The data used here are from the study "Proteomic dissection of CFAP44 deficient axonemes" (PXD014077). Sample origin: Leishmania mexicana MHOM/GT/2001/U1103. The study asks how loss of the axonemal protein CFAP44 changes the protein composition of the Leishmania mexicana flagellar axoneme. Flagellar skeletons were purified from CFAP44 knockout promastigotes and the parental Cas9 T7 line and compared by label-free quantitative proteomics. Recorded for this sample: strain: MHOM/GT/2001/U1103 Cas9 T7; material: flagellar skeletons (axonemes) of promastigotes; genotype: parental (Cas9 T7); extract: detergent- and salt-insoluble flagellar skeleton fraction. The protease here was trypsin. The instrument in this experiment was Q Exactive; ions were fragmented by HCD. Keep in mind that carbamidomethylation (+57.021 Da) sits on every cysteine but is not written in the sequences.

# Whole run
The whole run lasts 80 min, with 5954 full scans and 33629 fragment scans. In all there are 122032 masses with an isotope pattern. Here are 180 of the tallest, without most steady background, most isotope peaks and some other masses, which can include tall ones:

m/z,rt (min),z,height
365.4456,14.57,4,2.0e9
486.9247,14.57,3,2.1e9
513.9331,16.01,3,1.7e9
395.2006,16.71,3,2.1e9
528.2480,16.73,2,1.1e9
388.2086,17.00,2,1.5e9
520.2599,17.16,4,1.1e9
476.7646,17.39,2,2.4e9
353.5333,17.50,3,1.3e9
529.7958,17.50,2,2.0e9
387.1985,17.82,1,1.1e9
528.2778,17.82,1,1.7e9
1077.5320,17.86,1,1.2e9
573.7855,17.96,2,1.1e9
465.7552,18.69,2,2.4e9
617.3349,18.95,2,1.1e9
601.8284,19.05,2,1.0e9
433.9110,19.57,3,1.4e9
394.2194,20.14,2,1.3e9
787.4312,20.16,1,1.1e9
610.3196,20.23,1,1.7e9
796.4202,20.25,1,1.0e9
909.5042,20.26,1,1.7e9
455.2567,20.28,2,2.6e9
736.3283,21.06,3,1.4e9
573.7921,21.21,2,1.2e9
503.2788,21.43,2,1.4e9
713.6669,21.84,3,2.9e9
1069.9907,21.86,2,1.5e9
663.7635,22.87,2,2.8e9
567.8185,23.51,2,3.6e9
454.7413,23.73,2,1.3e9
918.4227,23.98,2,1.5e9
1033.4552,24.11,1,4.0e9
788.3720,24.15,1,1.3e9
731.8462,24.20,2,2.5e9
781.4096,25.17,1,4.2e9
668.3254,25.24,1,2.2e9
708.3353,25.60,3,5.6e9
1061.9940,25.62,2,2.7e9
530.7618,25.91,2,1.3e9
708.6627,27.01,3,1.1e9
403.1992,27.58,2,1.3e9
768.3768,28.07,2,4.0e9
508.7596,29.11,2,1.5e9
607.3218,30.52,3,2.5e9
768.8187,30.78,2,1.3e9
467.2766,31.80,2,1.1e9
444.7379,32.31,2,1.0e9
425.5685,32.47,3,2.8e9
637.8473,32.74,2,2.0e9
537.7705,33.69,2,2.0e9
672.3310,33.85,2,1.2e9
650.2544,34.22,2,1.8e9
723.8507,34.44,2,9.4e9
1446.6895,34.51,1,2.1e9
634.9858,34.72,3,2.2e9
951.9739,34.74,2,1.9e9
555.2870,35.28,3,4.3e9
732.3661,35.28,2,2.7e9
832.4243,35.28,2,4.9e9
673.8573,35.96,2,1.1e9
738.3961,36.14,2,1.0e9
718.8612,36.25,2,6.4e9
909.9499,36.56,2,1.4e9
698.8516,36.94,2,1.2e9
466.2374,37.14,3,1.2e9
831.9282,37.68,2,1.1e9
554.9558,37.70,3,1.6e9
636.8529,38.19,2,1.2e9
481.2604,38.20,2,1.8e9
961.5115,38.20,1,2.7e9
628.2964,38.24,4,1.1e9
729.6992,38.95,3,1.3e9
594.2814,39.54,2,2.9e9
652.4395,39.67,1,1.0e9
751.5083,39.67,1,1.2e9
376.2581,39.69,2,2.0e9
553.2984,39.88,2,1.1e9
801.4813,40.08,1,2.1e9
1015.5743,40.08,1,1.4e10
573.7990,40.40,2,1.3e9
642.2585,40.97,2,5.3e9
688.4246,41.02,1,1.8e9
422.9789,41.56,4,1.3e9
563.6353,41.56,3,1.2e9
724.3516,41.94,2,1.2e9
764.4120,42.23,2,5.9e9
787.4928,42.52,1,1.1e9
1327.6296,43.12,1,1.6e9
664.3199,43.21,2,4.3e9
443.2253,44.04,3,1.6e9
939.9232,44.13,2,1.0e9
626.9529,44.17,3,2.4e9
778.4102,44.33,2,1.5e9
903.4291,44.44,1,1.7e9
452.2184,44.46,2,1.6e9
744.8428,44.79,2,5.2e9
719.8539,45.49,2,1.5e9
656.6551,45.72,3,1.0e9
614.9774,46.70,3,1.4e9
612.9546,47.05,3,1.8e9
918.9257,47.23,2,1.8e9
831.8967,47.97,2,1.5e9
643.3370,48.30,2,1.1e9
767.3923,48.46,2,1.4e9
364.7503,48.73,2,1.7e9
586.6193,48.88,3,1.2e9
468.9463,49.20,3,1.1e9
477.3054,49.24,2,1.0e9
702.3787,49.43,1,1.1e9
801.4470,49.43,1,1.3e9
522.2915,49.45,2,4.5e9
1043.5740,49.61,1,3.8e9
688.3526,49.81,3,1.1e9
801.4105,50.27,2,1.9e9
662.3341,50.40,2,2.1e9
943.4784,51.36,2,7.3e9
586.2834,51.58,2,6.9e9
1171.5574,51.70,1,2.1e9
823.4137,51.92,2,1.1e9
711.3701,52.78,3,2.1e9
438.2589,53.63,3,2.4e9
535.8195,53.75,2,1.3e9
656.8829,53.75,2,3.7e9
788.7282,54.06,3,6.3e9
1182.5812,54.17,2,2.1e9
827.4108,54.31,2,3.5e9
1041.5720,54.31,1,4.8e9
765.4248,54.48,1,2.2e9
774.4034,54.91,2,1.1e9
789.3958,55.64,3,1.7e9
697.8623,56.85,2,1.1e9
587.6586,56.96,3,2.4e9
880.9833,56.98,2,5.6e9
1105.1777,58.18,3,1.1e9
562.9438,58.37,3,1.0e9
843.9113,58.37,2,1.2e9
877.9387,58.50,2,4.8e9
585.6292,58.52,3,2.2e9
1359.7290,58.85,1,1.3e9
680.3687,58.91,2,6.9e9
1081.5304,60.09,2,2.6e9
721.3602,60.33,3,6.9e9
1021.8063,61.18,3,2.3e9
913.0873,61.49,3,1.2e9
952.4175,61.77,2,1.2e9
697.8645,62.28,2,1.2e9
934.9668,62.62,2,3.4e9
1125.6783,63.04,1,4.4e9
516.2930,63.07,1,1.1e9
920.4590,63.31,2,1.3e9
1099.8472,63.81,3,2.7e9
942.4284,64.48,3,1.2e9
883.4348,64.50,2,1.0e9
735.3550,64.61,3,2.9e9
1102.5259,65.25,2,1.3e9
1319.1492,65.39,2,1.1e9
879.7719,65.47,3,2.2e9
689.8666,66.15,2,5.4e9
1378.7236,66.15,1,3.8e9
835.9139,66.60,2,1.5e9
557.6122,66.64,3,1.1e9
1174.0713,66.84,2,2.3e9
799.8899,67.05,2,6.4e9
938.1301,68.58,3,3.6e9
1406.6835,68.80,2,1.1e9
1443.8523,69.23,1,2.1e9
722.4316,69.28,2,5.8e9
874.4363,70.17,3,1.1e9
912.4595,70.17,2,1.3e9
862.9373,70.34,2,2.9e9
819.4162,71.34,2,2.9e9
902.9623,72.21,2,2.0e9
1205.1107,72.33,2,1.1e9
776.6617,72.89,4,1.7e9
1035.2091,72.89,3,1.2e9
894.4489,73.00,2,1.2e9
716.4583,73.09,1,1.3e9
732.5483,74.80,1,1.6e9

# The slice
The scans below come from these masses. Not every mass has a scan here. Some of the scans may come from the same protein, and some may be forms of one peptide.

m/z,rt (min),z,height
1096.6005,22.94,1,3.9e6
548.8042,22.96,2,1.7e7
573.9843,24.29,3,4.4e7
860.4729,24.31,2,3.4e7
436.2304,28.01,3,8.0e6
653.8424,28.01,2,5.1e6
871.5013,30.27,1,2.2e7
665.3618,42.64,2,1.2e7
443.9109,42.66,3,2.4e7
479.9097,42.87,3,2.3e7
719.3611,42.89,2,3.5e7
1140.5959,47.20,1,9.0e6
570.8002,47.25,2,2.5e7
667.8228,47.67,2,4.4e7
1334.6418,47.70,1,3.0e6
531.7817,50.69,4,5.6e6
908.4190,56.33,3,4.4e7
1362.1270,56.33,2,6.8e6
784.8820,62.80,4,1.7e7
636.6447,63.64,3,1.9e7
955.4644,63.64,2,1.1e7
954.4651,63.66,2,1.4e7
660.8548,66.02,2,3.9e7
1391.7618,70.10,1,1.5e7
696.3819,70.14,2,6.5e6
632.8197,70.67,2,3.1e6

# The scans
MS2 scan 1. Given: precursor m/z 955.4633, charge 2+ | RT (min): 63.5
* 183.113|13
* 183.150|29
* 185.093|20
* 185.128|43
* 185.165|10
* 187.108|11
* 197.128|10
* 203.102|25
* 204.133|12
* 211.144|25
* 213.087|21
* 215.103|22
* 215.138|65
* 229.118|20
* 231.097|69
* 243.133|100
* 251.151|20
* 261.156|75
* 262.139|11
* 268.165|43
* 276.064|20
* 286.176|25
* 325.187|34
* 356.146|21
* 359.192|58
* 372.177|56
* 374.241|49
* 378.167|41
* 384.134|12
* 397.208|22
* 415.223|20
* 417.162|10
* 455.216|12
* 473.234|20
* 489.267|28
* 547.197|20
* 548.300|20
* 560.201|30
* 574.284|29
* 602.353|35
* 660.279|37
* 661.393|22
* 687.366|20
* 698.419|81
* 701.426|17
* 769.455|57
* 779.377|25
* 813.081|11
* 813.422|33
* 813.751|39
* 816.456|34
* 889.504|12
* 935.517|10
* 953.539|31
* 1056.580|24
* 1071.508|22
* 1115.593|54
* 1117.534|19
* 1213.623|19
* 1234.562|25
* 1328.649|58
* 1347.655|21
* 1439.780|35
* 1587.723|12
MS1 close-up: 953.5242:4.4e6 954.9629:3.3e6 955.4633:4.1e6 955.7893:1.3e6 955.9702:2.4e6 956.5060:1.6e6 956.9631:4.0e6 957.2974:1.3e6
Fragment matches: 262.139: y2 +DK; 359.192: y3 +P; 473.234: y4 +N; 574.284: y5 +T; 687.366: y6 +I; 185.128: b2 +AI; 286.176: b3 +T; 415.223: b4 +E; 268.165: b3-H2O; 397.208: b4-H2O
Call: AITEFLYDMHITNPDK as its M+2 isotope
Estimated probability: 99%

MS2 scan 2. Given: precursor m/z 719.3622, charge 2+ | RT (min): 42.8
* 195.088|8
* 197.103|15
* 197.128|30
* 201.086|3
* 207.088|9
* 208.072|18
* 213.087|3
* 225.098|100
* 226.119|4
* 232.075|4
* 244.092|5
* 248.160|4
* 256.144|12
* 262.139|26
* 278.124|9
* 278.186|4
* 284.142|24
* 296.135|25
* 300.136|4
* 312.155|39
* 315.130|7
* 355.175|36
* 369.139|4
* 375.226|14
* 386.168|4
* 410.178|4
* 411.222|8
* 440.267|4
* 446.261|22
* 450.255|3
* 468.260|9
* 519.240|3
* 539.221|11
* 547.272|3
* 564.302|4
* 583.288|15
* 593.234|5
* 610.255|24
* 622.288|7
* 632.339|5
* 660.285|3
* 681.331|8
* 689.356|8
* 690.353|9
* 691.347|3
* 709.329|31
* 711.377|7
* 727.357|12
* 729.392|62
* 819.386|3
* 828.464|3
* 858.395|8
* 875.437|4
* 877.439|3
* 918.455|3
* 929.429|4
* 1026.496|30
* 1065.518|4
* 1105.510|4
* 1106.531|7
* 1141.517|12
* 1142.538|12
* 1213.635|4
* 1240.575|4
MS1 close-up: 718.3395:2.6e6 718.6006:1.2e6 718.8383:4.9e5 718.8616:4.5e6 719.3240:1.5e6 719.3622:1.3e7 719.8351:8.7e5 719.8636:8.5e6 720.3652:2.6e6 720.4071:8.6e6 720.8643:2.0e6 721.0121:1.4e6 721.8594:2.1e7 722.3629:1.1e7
Fragment matches: 262.139: y2 +DK; 375.226: y3 +L; 446.261: y4 +A; 632.339: y5 +W; 729.392: y6 +P; 828.464: y7 +V; 450.255: y8^2 +A; 1213.635: y11 +ANE; 225.098: b2 +SH; 296.135: b3 +A; 410.178: b4 +N; 539.221: b5 +E; 610.255: b6 +A; 709.329: b7 +V; 711.377: y6-H2O; 207.088: b2-H2O; 278.124: b3-H2O; 593.234: b6-NH3; 197.103: a2; 681.331: a7; 197.128: int(VP); 201.086: int(EA); 244.092: int(NE); 256.144: int(PW-CO); 284.142: int(PW); 315.130: int(ANE); 355.175: int(PWA); 386.168: int(ANEA); 468.260: int(PWAL); 583.288: int(PWALD)
Call: SHANEAVPWALDK
Estimated probability: 99%

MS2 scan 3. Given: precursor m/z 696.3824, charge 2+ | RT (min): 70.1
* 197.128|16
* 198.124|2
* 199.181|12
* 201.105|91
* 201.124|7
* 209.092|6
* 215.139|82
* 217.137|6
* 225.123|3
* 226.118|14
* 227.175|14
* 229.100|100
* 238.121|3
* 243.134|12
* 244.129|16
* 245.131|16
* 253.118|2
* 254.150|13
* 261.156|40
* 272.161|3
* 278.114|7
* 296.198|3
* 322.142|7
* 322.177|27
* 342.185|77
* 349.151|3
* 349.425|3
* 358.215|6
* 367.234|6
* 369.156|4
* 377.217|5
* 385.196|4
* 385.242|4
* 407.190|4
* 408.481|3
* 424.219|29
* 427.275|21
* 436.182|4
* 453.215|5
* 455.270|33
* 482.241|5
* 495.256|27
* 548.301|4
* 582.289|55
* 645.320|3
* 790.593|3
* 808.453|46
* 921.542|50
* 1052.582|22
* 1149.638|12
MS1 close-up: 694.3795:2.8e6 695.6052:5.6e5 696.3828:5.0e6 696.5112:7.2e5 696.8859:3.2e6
Fragment matches: 261.156: y2 +NK; 424.219: y3 +Y; 495.256: y4 +A; 582.289: y5 +S; 808.453: y7 +LI; 921.542: y8 +L; 1052.582: y9 +M; 1149.638: y10 +P; 243.134: b2 +EL; 244.129: y2-NH3; 407.190: y3-NH3; 225.123: b2-H2O; 322.177: b3-H2O; 453.215: b4-H2O; 215.139: a2; 199.181: int(LL-CO); 201.105: int(PM-CO); 201.124: int(IS); 217.137: int(ML-CO); 227.175: int(LL); 229.100: int(PM); 245.131: int(ML); 254.150: int(ISA-H2O); 272.161: int(ISA); 278.114: int(YN); 322.142: int(SAY); 342.185: int(LPM); 349.151: int(AYN); 358.215: int(MLL); 385.242: int(LISA); 436.182: int(SAYN); 455.270: int(LPML)
Call: ELPMLLISAYNK
Estimated probability: 99%

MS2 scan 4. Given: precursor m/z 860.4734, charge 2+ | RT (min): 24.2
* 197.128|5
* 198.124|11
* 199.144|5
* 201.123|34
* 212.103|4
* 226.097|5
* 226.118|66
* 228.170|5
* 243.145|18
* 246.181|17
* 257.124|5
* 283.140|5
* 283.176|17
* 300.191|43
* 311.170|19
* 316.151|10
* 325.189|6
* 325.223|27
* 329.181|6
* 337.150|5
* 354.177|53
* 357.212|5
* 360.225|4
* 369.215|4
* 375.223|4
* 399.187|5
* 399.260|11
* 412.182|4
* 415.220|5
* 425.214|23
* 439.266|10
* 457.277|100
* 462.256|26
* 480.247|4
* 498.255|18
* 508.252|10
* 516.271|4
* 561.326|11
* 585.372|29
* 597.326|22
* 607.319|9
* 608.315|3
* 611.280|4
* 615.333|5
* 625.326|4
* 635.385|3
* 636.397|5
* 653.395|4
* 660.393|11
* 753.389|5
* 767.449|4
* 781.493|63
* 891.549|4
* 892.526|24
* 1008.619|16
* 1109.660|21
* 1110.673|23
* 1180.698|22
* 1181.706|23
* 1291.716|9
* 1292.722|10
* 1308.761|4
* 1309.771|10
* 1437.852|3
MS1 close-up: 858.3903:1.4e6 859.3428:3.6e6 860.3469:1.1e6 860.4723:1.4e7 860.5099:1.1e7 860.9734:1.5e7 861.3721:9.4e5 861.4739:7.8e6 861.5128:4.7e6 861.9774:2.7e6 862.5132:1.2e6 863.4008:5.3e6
Fragment matches: 246.181: y2 +VK; 360.225: y4 +GG; 457.277: y5 +P; 585.372: y6 +K; 781.493: y8 +PV; 1008.619: y10 +VQ; 1109.660: y11 +T; 1180.698: y12 +A; 1308.761: y13 +Q; 767.449: y15^2 +PQ; 412.182: b4; 611.280: b6 +QA; 228.170: y2-H2O; 892.526: y9-NH3; 212.103: int(PGG); 283.176: int(KPG); 311.170: int(PGGV); 325.189: int(VQP); 325.223: int(PVK); 329.181: int(TVQ); 354.177: int(PQQ); 425.214: int(APQQ); 625.326: int(PQQATV); 1110.673: y11 13C; 1181.706: y12 13C
Call: DAPQQATVQPVKPGGVK
Estimated probability: 99%

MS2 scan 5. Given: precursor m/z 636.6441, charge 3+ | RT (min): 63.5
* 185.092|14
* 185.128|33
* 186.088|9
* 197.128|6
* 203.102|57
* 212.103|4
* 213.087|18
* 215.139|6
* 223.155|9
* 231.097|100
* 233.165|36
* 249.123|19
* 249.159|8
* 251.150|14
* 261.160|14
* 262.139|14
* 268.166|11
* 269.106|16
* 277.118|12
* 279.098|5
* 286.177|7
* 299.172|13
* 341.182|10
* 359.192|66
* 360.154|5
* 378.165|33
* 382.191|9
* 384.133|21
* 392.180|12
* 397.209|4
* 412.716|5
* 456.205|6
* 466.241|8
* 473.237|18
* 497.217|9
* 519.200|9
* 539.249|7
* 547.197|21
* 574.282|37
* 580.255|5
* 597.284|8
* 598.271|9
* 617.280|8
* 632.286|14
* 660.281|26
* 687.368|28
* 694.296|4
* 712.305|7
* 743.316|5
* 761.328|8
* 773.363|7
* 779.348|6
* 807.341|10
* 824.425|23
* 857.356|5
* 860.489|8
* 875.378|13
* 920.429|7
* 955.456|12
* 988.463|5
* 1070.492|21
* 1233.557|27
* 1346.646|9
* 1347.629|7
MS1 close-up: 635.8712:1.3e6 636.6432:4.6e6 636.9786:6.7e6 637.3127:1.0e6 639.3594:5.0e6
Fragment matches: 262.139: y2 +DK; 359.192: y3 +P; 473.237: y4 +N; 574.282: y5 +T; 687.368: y6 +I; 824.425: y7 +H; 412.716: y7^2; 1070.492: y9 +DM; 1233.557: y10 +Y; 617.280: y10^2; 1346.646: y11 +L; 185.128: b2 +AI; 286.177: b3 +T; 341.182: y3-H2O; 456.205: y4-NH3; 268.166: b3-H2O; 397.209: b4-H2O; 360.154: int(TEF-H2O); 378.165: int(TEF); 382.191: int(MHI); 384.133: int(DMH); 392.180: int(LYD); 466.241: int(HITN); 497.217: int(DMHI); 539.249: int(FLYD); 547.197: int(YDMH)
Call: AITEFLYDMHITNPDK
Estimated probability: 99%

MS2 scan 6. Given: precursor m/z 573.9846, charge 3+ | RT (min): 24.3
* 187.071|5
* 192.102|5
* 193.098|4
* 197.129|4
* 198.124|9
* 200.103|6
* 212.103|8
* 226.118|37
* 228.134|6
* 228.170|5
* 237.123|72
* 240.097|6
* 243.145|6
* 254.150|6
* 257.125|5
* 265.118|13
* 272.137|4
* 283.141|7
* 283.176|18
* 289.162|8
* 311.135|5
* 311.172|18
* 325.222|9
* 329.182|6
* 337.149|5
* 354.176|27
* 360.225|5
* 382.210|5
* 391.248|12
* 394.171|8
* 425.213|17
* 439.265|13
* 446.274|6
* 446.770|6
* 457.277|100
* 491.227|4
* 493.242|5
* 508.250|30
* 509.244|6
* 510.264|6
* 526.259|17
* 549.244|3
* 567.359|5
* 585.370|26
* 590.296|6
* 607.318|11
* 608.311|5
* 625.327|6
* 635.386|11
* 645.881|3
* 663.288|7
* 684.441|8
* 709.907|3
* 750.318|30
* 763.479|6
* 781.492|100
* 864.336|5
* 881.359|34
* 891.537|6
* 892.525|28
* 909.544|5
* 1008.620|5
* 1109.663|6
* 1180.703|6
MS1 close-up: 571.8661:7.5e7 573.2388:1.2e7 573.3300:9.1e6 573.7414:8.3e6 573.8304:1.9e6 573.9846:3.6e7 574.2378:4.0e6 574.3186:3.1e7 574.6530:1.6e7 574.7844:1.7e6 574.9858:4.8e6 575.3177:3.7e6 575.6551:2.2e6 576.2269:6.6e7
The same neutral mass as scan 4, in a different charge state and at about the same time. Recurring here: that scan's y4, y5, y6, y8, y10, y11 and y12.
Fragment matches: 360.225: y4; 457.277: y5 +P; 585.370: y6 +K; 684.441: y7 +V; 781.492: y8 +P; 391.248: y8^2; 909.544: y9 +Q; 1008.620: y10 +V; 1109.663: y11 +T; 1180.703: y12 +A; 187.071: b2 +DA; 228.170: y2-H2O; 892.525: y9-NH3; 446.770: y9-NH3^2; 645.881: y13-H2O^2; 709.907: y14-H2O^2; 394.171: b4-H2O; 212.103: int(PGG); 283.176: int(KPG); 311.172: int(PGGV); 325.222: int(PVK); 329.182: int(TVQ); 354.176: int(PQQ); 425.213: int(APQQ); 526.259: int(PQQAT); 625.327: int(PQQATV)
Call: DAPQQATVQPVKPGGVK
Estimated probability: 99%
Looks chimeric with: TYMSNMENR, charge 2, m/z 573.24; its peaks: 265.118: b2; 289.162: y2; 549.244: y4; 663.288: y5; 750.318: y6; 881.359: y7

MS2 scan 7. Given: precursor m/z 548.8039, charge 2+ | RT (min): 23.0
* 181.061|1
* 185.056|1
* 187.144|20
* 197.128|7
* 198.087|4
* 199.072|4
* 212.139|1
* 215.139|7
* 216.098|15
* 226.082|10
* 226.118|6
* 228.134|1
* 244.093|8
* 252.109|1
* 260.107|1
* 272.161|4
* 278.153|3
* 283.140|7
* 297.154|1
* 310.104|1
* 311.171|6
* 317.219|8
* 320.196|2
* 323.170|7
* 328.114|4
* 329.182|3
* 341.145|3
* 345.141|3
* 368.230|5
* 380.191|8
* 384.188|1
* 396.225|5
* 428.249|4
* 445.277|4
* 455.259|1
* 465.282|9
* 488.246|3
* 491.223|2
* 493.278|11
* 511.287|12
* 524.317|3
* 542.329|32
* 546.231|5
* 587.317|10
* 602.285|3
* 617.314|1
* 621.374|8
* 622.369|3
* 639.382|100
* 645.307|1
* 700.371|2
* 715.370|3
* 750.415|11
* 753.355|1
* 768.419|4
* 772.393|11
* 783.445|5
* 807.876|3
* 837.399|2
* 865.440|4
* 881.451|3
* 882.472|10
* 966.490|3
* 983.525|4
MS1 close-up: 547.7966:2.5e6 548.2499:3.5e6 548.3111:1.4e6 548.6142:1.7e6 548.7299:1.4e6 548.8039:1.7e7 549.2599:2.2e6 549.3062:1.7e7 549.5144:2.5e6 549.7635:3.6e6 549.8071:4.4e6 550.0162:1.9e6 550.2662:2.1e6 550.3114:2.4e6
Fragment matches: 317.219: y3 +GIK; 445.277: y4 +Q; 542.329: y5 +P; 639.382: y6 +P; 320.196: y6^2; 768.419: y7 +E; 882.472: y8 +N; 983.525: y9 +T; 215.139: b2 +LT; 329.182: b3 +N; 837.399: b8; 428.249: y4-NH3; 750.415: y7-H2O; 865.440: y8-NH3; 966.490: y9-NH3; 197.128: b2-H2O; 311.171: b3-H2O; 187.144: a2; 198.087: int(TN-H2O); 216.098: int(TN); 226.082: int(NE-H2O); 226.118: int(PQ); 244.093: int(NE); 283.140: int(PQG); 323.170: int(PPQ); 341.145: int(NEP); 345.141: int(TNE); 380.191: int(PPQG); 396.225: int(PQGI); 493.278: int(PPQGI)
Call: LTNEPPQGIK
Estimated probability: 99%

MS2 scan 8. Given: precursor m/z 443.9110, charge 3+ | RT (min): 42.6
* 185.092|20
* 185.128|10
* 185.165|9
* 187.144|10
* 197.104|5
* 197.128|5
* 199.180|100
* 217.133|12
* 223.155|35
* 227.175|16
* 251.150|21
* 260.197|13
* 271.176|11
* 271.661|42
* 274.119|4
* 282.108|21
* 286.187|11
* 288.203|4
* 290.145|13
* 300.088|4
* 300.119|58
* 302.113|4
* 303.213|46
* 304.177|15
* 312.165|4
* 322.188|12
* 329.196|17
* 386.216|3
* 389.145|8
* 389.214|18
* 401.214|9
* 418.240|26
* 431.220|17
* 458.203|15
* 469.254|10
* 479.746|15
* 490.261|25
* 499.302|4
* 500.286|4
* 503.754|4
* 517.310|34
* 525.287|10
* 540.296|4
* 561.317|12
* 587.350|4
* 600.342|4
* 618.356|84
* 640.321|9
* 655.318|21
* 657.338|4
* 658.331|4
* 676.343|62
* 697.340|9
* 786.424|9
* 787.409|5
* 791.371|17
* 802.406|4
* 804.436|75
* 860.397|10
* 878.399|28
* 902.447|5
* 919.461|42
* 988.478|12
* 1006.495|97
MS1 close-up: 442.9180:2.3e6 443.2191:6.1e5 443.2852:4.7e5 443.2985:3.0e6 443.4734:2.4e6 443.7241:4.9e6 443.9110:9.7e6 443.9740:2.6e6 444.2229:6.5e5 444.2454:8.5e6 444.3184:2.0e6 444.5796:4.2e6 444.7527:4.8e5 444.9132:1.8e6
Fragment matches: 303.213: y2 +RK; 418.240: y3 +D; 517.310: y4 +V; 618.356: y5 +T; 804.436: y6 +W; 919.461: y7 +D; 1006.495: y8 +S; 503.754: y8^2; 227.175: b2 +LL; 286.187: y2-NH3; 401.214: y3-NH3; 499.302: y4-H2O; 500.286: y4-NH3; 600.342: y5-H2O; 786.424: y6-H2O; 787.409: y6-NH3; 988.478: y8-H2O; 199.180: a2; 185.092: int(PS); 274.119: int(DW-CO); 282.108: int(PSD-H2O); 300.119: int(PSD); 302.113: int(DW); 389.145: int(SDW)
Call: LLPSDWTVDRK
Estimated probability: 99%

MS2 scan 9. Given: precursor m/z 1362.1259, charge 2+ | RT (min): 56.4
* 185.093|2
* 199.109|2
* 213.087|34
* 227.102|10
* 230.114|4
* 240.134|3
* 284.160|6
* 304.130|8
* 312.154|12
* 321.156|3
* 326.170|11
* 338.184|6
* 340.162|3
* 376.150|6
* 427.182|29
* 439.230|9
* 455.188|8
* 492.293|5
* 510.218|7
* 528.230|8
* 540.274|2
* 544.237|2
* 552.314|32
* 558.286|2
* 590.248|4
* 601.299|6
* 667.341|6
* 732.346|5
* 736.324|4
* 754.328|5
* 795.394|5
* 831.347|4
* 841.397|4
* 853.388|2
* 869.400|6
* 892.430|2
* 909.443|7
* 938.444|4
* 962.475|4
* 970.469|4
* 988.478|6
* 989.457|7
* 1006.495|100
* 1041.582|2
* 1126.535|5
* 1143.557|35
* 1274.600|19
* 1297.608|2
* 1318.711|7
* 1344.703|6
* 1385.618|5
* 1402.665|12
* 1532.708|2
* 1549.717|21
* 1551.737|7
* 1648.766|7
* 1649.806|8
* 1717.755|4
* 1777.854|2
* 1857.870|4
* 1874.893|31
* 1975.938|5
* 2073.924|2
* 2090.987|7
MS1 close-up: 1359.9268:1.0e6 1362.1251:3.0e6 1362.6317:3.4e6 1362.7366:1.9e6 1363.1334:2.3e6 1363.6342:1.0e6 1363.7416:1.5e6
Fragment matches: 338.184: y2 +YR; 439.230: y3 +T; 552.314: y4 +I; 667.341: y5 +D; 795.394: y6 +Q; 909.443: y7 +N; 1006.495: y8 +P; 1143.557: y9 +H; 1274.600: y10 +M; 1402.665: y11 +Q; 1549.717: y12 +F; 1777.854: y14 +EV; 1874.893: y15 +P; 1975.938: y16 +T; 988.478: y16^2; 2090.987: y17 +D; 1717.755: b15; 321.156: y2-NH3; 892.430: y7-NH3; 989.457: y8-NH3; 1126.535: y9-NH3; 1385.618: y11-NH3; 1532.708: y12-NH3; 1857.870: y15-NH3; 2073.924: y17-NH3; 304.130: b3-H2O; 831.347: b8-H2O; 185.093: int(PD-CO); 199.109: int(TP); 213.087: int(PD); 227.102: int(PE); 312.154: int(PDV); 326.170: int(PEV); 340.162: int(PNQ); 376.150: int(YPD); 427.182: int(PDVD); 455.188: int(PNQD); 528.230: int(PDVDT); 544.237: int(FQMH); 601.299: int(PEVFQ)
Call: GTYPDVDTPEVFQMHPNQDITYR
Estimated probability: 99%

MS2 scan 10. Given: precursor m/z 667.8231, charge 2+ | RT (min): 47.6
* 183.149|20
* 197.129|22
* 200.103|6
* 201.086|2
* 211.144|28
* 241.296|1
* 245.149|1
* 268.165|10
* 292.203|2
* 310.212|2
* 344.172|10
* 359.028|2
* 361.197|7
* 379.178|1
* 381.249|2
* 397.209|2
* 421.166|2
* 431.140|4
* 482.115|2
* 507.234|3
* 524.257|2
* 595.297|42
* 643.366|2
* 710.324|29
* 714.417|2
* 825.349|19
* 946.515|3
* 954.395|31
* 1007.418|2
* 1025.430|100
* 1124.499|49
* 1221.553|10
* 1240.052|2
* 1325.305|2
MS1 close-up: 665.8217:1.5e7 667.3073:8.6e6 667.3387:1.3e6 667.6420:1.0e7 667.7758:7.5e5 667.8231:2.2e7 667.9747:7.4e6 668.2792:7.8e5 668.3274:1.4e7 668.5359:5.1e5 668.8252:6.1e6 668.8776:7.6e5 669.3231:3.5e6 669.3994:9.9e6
Fragment matches: 361.197: y2 +WR; 524.257: y3 +Y; 595.297: y4 +A; 710.324: y5 +D; 825.349: y6 +D; 954.395: y7 +E; 1025.430: y8 +A; 1124.499: y9 +V; 1221.553: y10 +P; 211.144: b2 +LP; 310.212: b3 +V; 381.249: b4 +A; 344.172: y2-NH3; 507.234: y3-NH3; 1007.418: y8-H2O; 292.203: b3-H2O; 183.149: a2; 197.129: int(PV); 201.086: int(AE); 268.165: int(PVA); 397.209: int(PVAE); 431.140: int(AEDD)
Call: LPVAEDDAYWR
Estimated probability: 99%

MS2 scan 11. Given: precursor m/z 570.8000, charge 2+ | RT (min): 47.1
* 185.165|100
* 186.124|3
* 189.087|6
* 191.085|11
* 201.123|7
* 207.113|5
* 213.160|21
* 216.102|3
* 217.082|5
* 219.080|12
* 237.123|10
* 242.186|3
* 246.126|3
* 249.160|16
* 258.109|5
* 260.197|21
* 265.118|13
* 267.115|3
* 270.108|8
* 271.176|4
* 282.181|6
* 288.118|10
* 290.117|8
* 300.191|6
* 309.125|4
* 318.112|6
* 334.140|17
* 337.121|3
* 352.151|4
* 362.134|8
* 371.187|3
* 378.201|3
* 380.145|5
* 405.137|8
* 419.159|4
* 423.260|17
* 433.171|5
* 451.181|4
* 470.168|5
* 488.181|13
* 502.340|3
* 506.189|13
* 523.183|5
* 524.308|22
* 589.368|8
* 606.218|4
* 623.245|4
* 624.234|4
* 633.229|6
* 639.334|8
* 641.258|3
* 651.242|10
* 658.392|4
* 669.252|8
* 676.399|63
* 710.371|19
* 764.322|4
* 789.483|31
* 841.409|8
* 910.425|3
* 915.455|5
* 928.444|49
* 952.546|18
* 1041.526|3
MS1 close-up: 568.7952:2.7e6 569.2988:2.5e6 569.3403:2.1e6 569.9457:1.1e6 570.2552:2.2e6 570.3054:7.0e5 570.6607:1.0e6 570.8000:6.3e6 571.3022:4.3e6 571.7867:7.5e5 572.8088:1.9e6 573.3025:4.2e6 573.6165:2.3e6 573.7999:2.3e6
Fragment matches: 260.197: y2 +LK; 423.260: y3 +Y; 524.308: y4 +T; 639.334: y5 +D; 710.371: y6 +A; 841.409: y7 +M; 928.444: y8 +S; 1041.526: y9 +I; 213.160: b2 +VI; 300.191: b3 +S; 242.186: y2-H2O; 910.425: y8-H2O; 282.181: b3-H2O; 185.165: a2; 189.087: int(DT-CO); 191.085: int(SM-CO); 201.123: int(IS); 217.082: int(DT); 219.080: int(SM); 237.123: int(TY-CO); 265.118: int(TY); 270.108: int(ADT-H2O); 288.118: int(ADT); 290.117: int(SMA); 318.112: int(MAD); 362.134: int(DTY-H2O); 378.201: int(TYL); 380.145: int(DTY); 419.159: int(MADT); 451.181: int(ADTY)
Call: VISMADTYLK
Estimated probability: 99%

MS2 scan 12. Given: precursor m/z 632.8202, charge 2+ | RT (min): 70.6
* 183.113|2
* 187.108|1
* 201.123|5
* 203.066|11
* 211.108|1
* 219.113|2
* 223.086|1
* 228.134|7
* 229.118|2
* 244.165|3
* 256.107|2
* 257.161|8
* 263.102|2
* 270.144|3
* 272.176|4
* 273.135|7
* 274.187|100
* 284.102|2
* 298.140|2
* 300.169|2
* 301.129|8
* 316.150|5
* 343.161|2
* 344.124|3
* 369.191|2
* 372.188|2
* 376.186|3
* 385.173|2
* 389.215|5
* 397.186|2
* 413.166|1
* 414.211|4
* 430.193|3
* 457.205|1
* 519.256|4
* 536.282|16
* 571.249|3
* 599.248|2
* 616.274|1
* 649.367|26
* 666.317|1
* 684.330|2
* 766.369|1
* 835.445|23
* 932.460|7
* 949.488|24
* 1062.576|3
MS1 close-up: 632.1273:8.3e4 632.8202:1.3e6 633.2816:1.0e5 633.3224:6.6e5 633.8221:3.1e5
Fragment matches: 274.187: y2 +VR; 389.215: y3 +D; 536.282: y4 +F; 649.367: y5 +I; 835.445: y6 +W; 949.488: y7 +N; 1062.576: y8 +I; 203.066: b2 +SD; 316.150: b3 +I; 430.193: b4 +N; 616.274: b5 +W; 257.161: y2-NH3; 372.188: y3-NH3; 519.256: y4-NH3; 932.460: y7-NH3; 298.140: b3-H2O; 413.166: b4-NH3; 599.248: b5-NH3; 201.123: int(DI-CO); 228.134: int(IN); 229.118: int(DI); 263.102: int(FD); 272.176: int(WI-CO); 273.135: int(NW-CO); 300.169: int(WI); 301.129: int(NW); 343.161: int(DIN); 376.186: int(IFD); 414.211: int(INW)
Call: SDINWIFDVR
Estimated probability: 99%

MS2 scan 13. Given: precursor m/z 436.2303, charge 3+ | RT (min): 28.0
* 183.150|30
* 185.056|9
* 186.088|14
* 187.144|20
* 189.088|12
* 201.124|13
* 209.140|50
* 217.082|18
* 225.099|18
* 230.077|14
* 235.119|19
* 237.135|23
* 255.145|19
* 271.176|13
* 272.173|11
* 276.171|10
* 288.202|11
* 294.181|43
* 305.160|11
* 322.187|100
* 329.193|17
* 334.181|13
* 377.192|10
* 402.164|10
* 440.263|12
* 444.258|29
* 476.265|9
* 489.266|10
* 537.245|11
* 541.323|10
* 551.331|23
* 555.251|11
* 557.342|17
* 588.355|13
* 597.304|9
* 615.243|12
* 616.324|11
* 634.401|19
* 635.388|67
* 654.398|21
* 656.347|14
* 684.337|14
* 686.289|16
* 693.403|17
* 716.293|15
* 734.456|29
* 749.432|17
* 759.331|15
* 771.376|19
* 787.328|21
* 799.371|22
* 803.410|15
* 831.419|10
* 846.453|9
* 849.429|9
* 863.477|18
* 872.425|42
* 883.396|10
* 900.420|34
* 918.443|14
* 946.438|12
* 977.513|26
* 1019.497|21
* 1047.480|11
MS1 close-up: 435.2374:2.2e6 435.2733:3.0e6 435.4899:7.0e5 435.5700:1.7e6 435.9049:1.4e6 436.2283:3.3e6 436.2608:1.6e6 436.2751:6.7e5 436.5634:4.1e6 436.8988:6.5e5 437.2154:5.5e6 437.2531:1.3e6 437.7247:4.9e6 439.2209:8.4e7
Fragment matches: 294.181: y2 +FK; 634.401: y5 +RAL; 749.432: y6 +D; 863.477: y7 +N; 977.513: y8 +N; 489.266: y8^2; 597.304: y10^2 +TD; 900.420: b8; 276.171: y2-H2O; 846.453: y7-NH3; 883.396: b8-NH3; 187.144: a2; 872.425: a8
Call: ITDNNDRALFK
Estimated probability: 99%
Looks chimeric with: SHSATAVPLTAPR, charge 3, m/z 436.57; its peaks: 225.099: b2; 272.173: y2; 444.258: y4; 555.251: b6; 557.342: y5; 654.398: y6

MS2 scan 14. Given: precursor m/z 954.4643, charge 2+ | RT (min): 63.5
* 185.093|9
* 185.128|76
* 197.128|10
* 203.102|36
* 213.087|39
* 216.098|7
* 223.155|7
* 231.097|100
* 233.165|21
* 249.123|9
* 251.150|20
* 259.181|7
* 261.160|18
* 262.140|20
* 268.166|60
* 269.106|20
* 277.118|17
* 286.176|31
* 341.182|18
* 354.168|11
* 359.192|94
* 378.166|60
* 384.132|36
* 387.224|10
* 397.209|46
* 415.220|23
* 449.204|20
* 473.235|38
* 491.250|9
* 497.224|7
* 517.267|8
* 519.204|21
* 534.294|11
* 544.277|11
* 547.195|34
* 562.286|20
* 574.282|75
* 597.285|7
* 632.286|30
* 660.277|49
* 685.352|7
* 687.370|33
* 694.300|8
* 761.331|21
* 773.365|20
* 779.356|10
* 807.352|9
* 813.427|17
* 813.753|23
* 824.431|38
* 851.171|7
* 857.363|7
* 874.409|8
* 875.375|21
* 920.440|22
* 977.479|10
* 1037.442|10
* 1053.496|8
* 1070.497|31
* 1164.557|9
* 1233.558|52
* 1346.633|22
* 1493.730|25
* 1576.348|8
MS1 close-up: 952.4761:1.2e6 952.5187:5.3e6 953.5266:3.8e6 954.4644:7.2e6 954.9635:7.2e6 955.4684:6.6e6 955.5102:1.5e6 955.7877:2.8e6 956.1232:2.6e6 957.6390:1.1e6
Same neutral mass as scan 5, in a different charge state and at about the same time. The peaks in common include scan 5's y3, y4, y5, y6, y7, y9, y10 and y11.
Fragment matches: 262.140: y2 +DK; 359.192: y3 +P; 473.235: y4 +N; 574.282: y5 +T; 687.370: y6 +I; 824.431: y7 +H; 1070.497: y9 +DM; 1233.558: y10 +Y; 1346.633: y11 +L; 1493.730: y12 +F; 185.128: b2 +AI; 286.176: b3 +T; 415.220: b4 +E; 562.286: b5 +F; 341.182: y3-H2O; 268.166: b3-H2O; 397.209: b4-H2O; 544.277: b5-H2O; 387.224: a4; 534.294: a5; 185.093: int(PD-CO); 203.102: int(TE-CO); 213.087: int(PD); 216.098: int(TN); 223.155: int(HI-CO); 231.097: int(TE); 233.165: int(FL-CO); 249.123: int(EF-CO); 251.150: int(HI); 261.160: int(FL); 269.106: int(MH); 277.118: int(EF); 378.166: int(TEF); 384.132: int(DMH); 491.250: int(ITEF); 547.195: int(YDMH)
Call: AITEFLYDMHITNPDK
Estimated probability: 99%

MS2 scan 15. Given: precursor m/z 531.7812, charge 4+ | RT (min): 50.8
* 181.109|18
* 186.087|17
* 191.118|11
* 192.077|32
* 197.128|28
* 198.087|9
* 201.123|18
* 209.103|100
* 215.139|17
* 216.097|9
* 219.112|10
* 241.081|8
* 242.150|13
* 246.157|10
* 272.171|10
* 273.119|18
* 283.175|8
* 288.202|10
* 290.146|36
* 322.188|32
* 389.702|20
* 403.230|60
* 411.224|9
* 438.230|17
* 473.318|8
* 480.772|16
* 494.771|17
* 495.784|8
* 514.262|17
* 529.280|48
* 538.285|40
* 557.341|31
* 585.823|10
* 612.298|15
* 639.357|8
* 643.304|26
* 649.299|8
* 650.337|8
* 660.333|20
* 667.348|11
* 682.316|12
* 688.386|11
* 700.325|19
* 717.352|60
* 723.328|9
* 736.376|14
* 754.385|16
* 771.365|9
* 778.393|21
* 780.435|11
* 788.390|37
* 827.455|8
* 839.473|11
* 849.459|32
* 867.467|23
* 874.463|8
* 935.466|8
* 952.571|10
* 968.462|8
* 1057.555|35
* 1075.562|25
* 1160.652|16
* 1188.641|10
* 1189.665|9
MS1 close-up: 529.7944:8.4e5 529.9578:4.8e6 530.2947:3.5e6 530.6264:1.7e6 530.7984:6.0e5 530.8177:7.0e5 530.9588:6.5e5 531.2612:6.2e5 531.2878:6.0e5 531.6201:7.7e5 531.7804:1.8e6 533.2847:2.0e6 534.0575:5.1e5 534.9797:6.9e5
Fragment matches: 290.146: y2 +DR; 403.230: y3 +I; 660.333: y5 +QE; 717.352: y6 +G; 788.390: y7 +A; 935.466: y8 +F; 209.103: b2 +AH; 322.188: b3 +L; 650.337: b6 +GDR; 778.393: b7 +Q; 389.702: b7^2; 438.230: b8^2 +P; 494.771: b9^2 +L; 1075.562: b10 +S; 538.285: b10^2; 1188.641: b11 +I; 273.119: y2-NH3; 514.262: y4-H2O; 643.304: y5-NH3; 700.325: y6-NH3; 771.365: y7-NH3; 1057.555: b10-H2O; 529.280: b10-H2O^2; 585.823: b11-H2O^2; 181.109: a2; 1160.652: a11; 186.087: int(GQ); 191.118: int(FA-CO); 201.123: int(LS); 219.112: int(FA)
Call: AHLGDRQPLSIFAGQEIDR as its M+1 isotope
Estimated probability: 99%

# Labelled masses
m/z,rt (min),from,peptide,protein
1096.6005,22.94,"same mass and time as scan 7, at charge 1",LTNEPPQGIK,"Dynein heavy chain, cytoplasmic (E9AXH6)"
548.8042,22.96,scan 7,LTNEPPQGIK,"Dynein heavy chain, cytoplasmic (E9AXH6)"
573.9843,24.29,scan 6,DAPQQATVQPVKPGGVK,"Dynein heavy chain, cytoplasmic (E9AXH6)"
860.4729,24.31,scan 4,DAPQQATVQPVKPGGVK,"Dynein heavy chain, cytoplasmic (E9AXH6)"
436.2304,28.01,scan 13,ITDNNDRALFK,"Dynein heavy chain, cytoplasmic (E9AXH6)"
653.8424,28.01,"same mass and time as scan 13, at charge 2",ITDNNDRALFK,"Dynein heavy chain, cytoplasmic (E9AXH6)"
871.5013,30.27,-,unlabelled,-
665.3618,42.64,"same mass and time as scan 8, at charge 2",LLPSDWTVDRK,"Dynein heavy chain, cytoplasmic (E9AXH6)"
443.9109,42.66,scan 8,LLPSDWTVDRK,"Dynein heavy chain, cytoplasmic (E9AXH6)"
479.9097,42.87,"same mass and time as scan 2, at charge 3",SHANEAVPWALDK,"Dynein heavy chain, cytoplasmic (E9AXH6)"
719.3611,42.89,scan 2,SHANEAVPWALDK,"Dynein heavy chain, cytoplasmic (E9AXH6)"
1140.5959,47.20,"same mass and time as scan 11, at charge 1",VISMADTYLK,"Dynein heavy chain, cytoplasmic (E9AXH6)"
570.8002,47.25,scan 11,VISMADTYLK,"Dynein heavy chain, cytoplasmic (E9AXH6)"
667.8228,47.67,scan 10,LPVAEDDAYWR,"Dynein heavy chain, cytoplasmic (E9AXH6)"
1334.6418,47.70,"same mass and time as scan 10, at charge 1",LPVAEDDAYWR,"Dynein heavy chain, cytoplasmic (E9AXH6)"
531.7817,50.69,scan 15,AHLGDRQPLSIFAGQEIDR as its M+1 isotope,"Dynein heavy chain, cytoplasmic (E9AXH6)"
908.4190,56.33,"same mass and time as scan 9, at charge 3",GTYPDVDTPEVFQMHPNQDITYR,"Dynein heavy chain, cytoplasmic (E9AXH6)"
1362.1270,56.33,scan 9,GTYPDVDTPEVFQMHPNQDITYR,"Dynein heavy chain, cytoplasmic (E9AXH6)"
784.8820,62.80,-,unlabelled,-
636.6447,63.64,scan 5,AITEFLYDMHITNPDK,"Dynein heavy chain, cytoplasmic (E9AXH6)"
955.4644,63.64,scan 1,AITEFLYDMHITNPDK as its M+2 isotope,"Dynein heavy chain, cytoplasmic (E9AXH6)"
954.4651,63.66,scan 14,AITEFLYDMHITNPDK,"Dynein heavy chain, cytoplasmic (E9AXH6)"
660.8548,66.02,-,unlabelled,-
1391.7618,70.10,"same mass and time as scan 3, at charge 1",ELPMLLISAYNK,"Dynein heavy chain, cytoplasmic (E9AXH6)"
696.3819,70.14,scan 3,ELPMLLISAYNK,"Dynein heavy chain, cytoplasmic (E9AXH6)"
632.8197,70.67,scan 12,SDINWIFDVR,"Dynein heavy chain, cytoplasmic (E9AXH6)"

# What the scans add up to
- Scans 1, 2, 3, 4, 5, 6, 7, 8, 9, 10, 11, 12, 13, 14 and 15: 12 peptides of Dynein heavy chain, cytoplasmic (LMXM_25_0980, E9AXH6). These scans cover residues 4191-4200, 4299-4325, 4356-4378, 4409-4448, 4551-4563, 4623-4651 and 4671-4691 of its 4702 residues.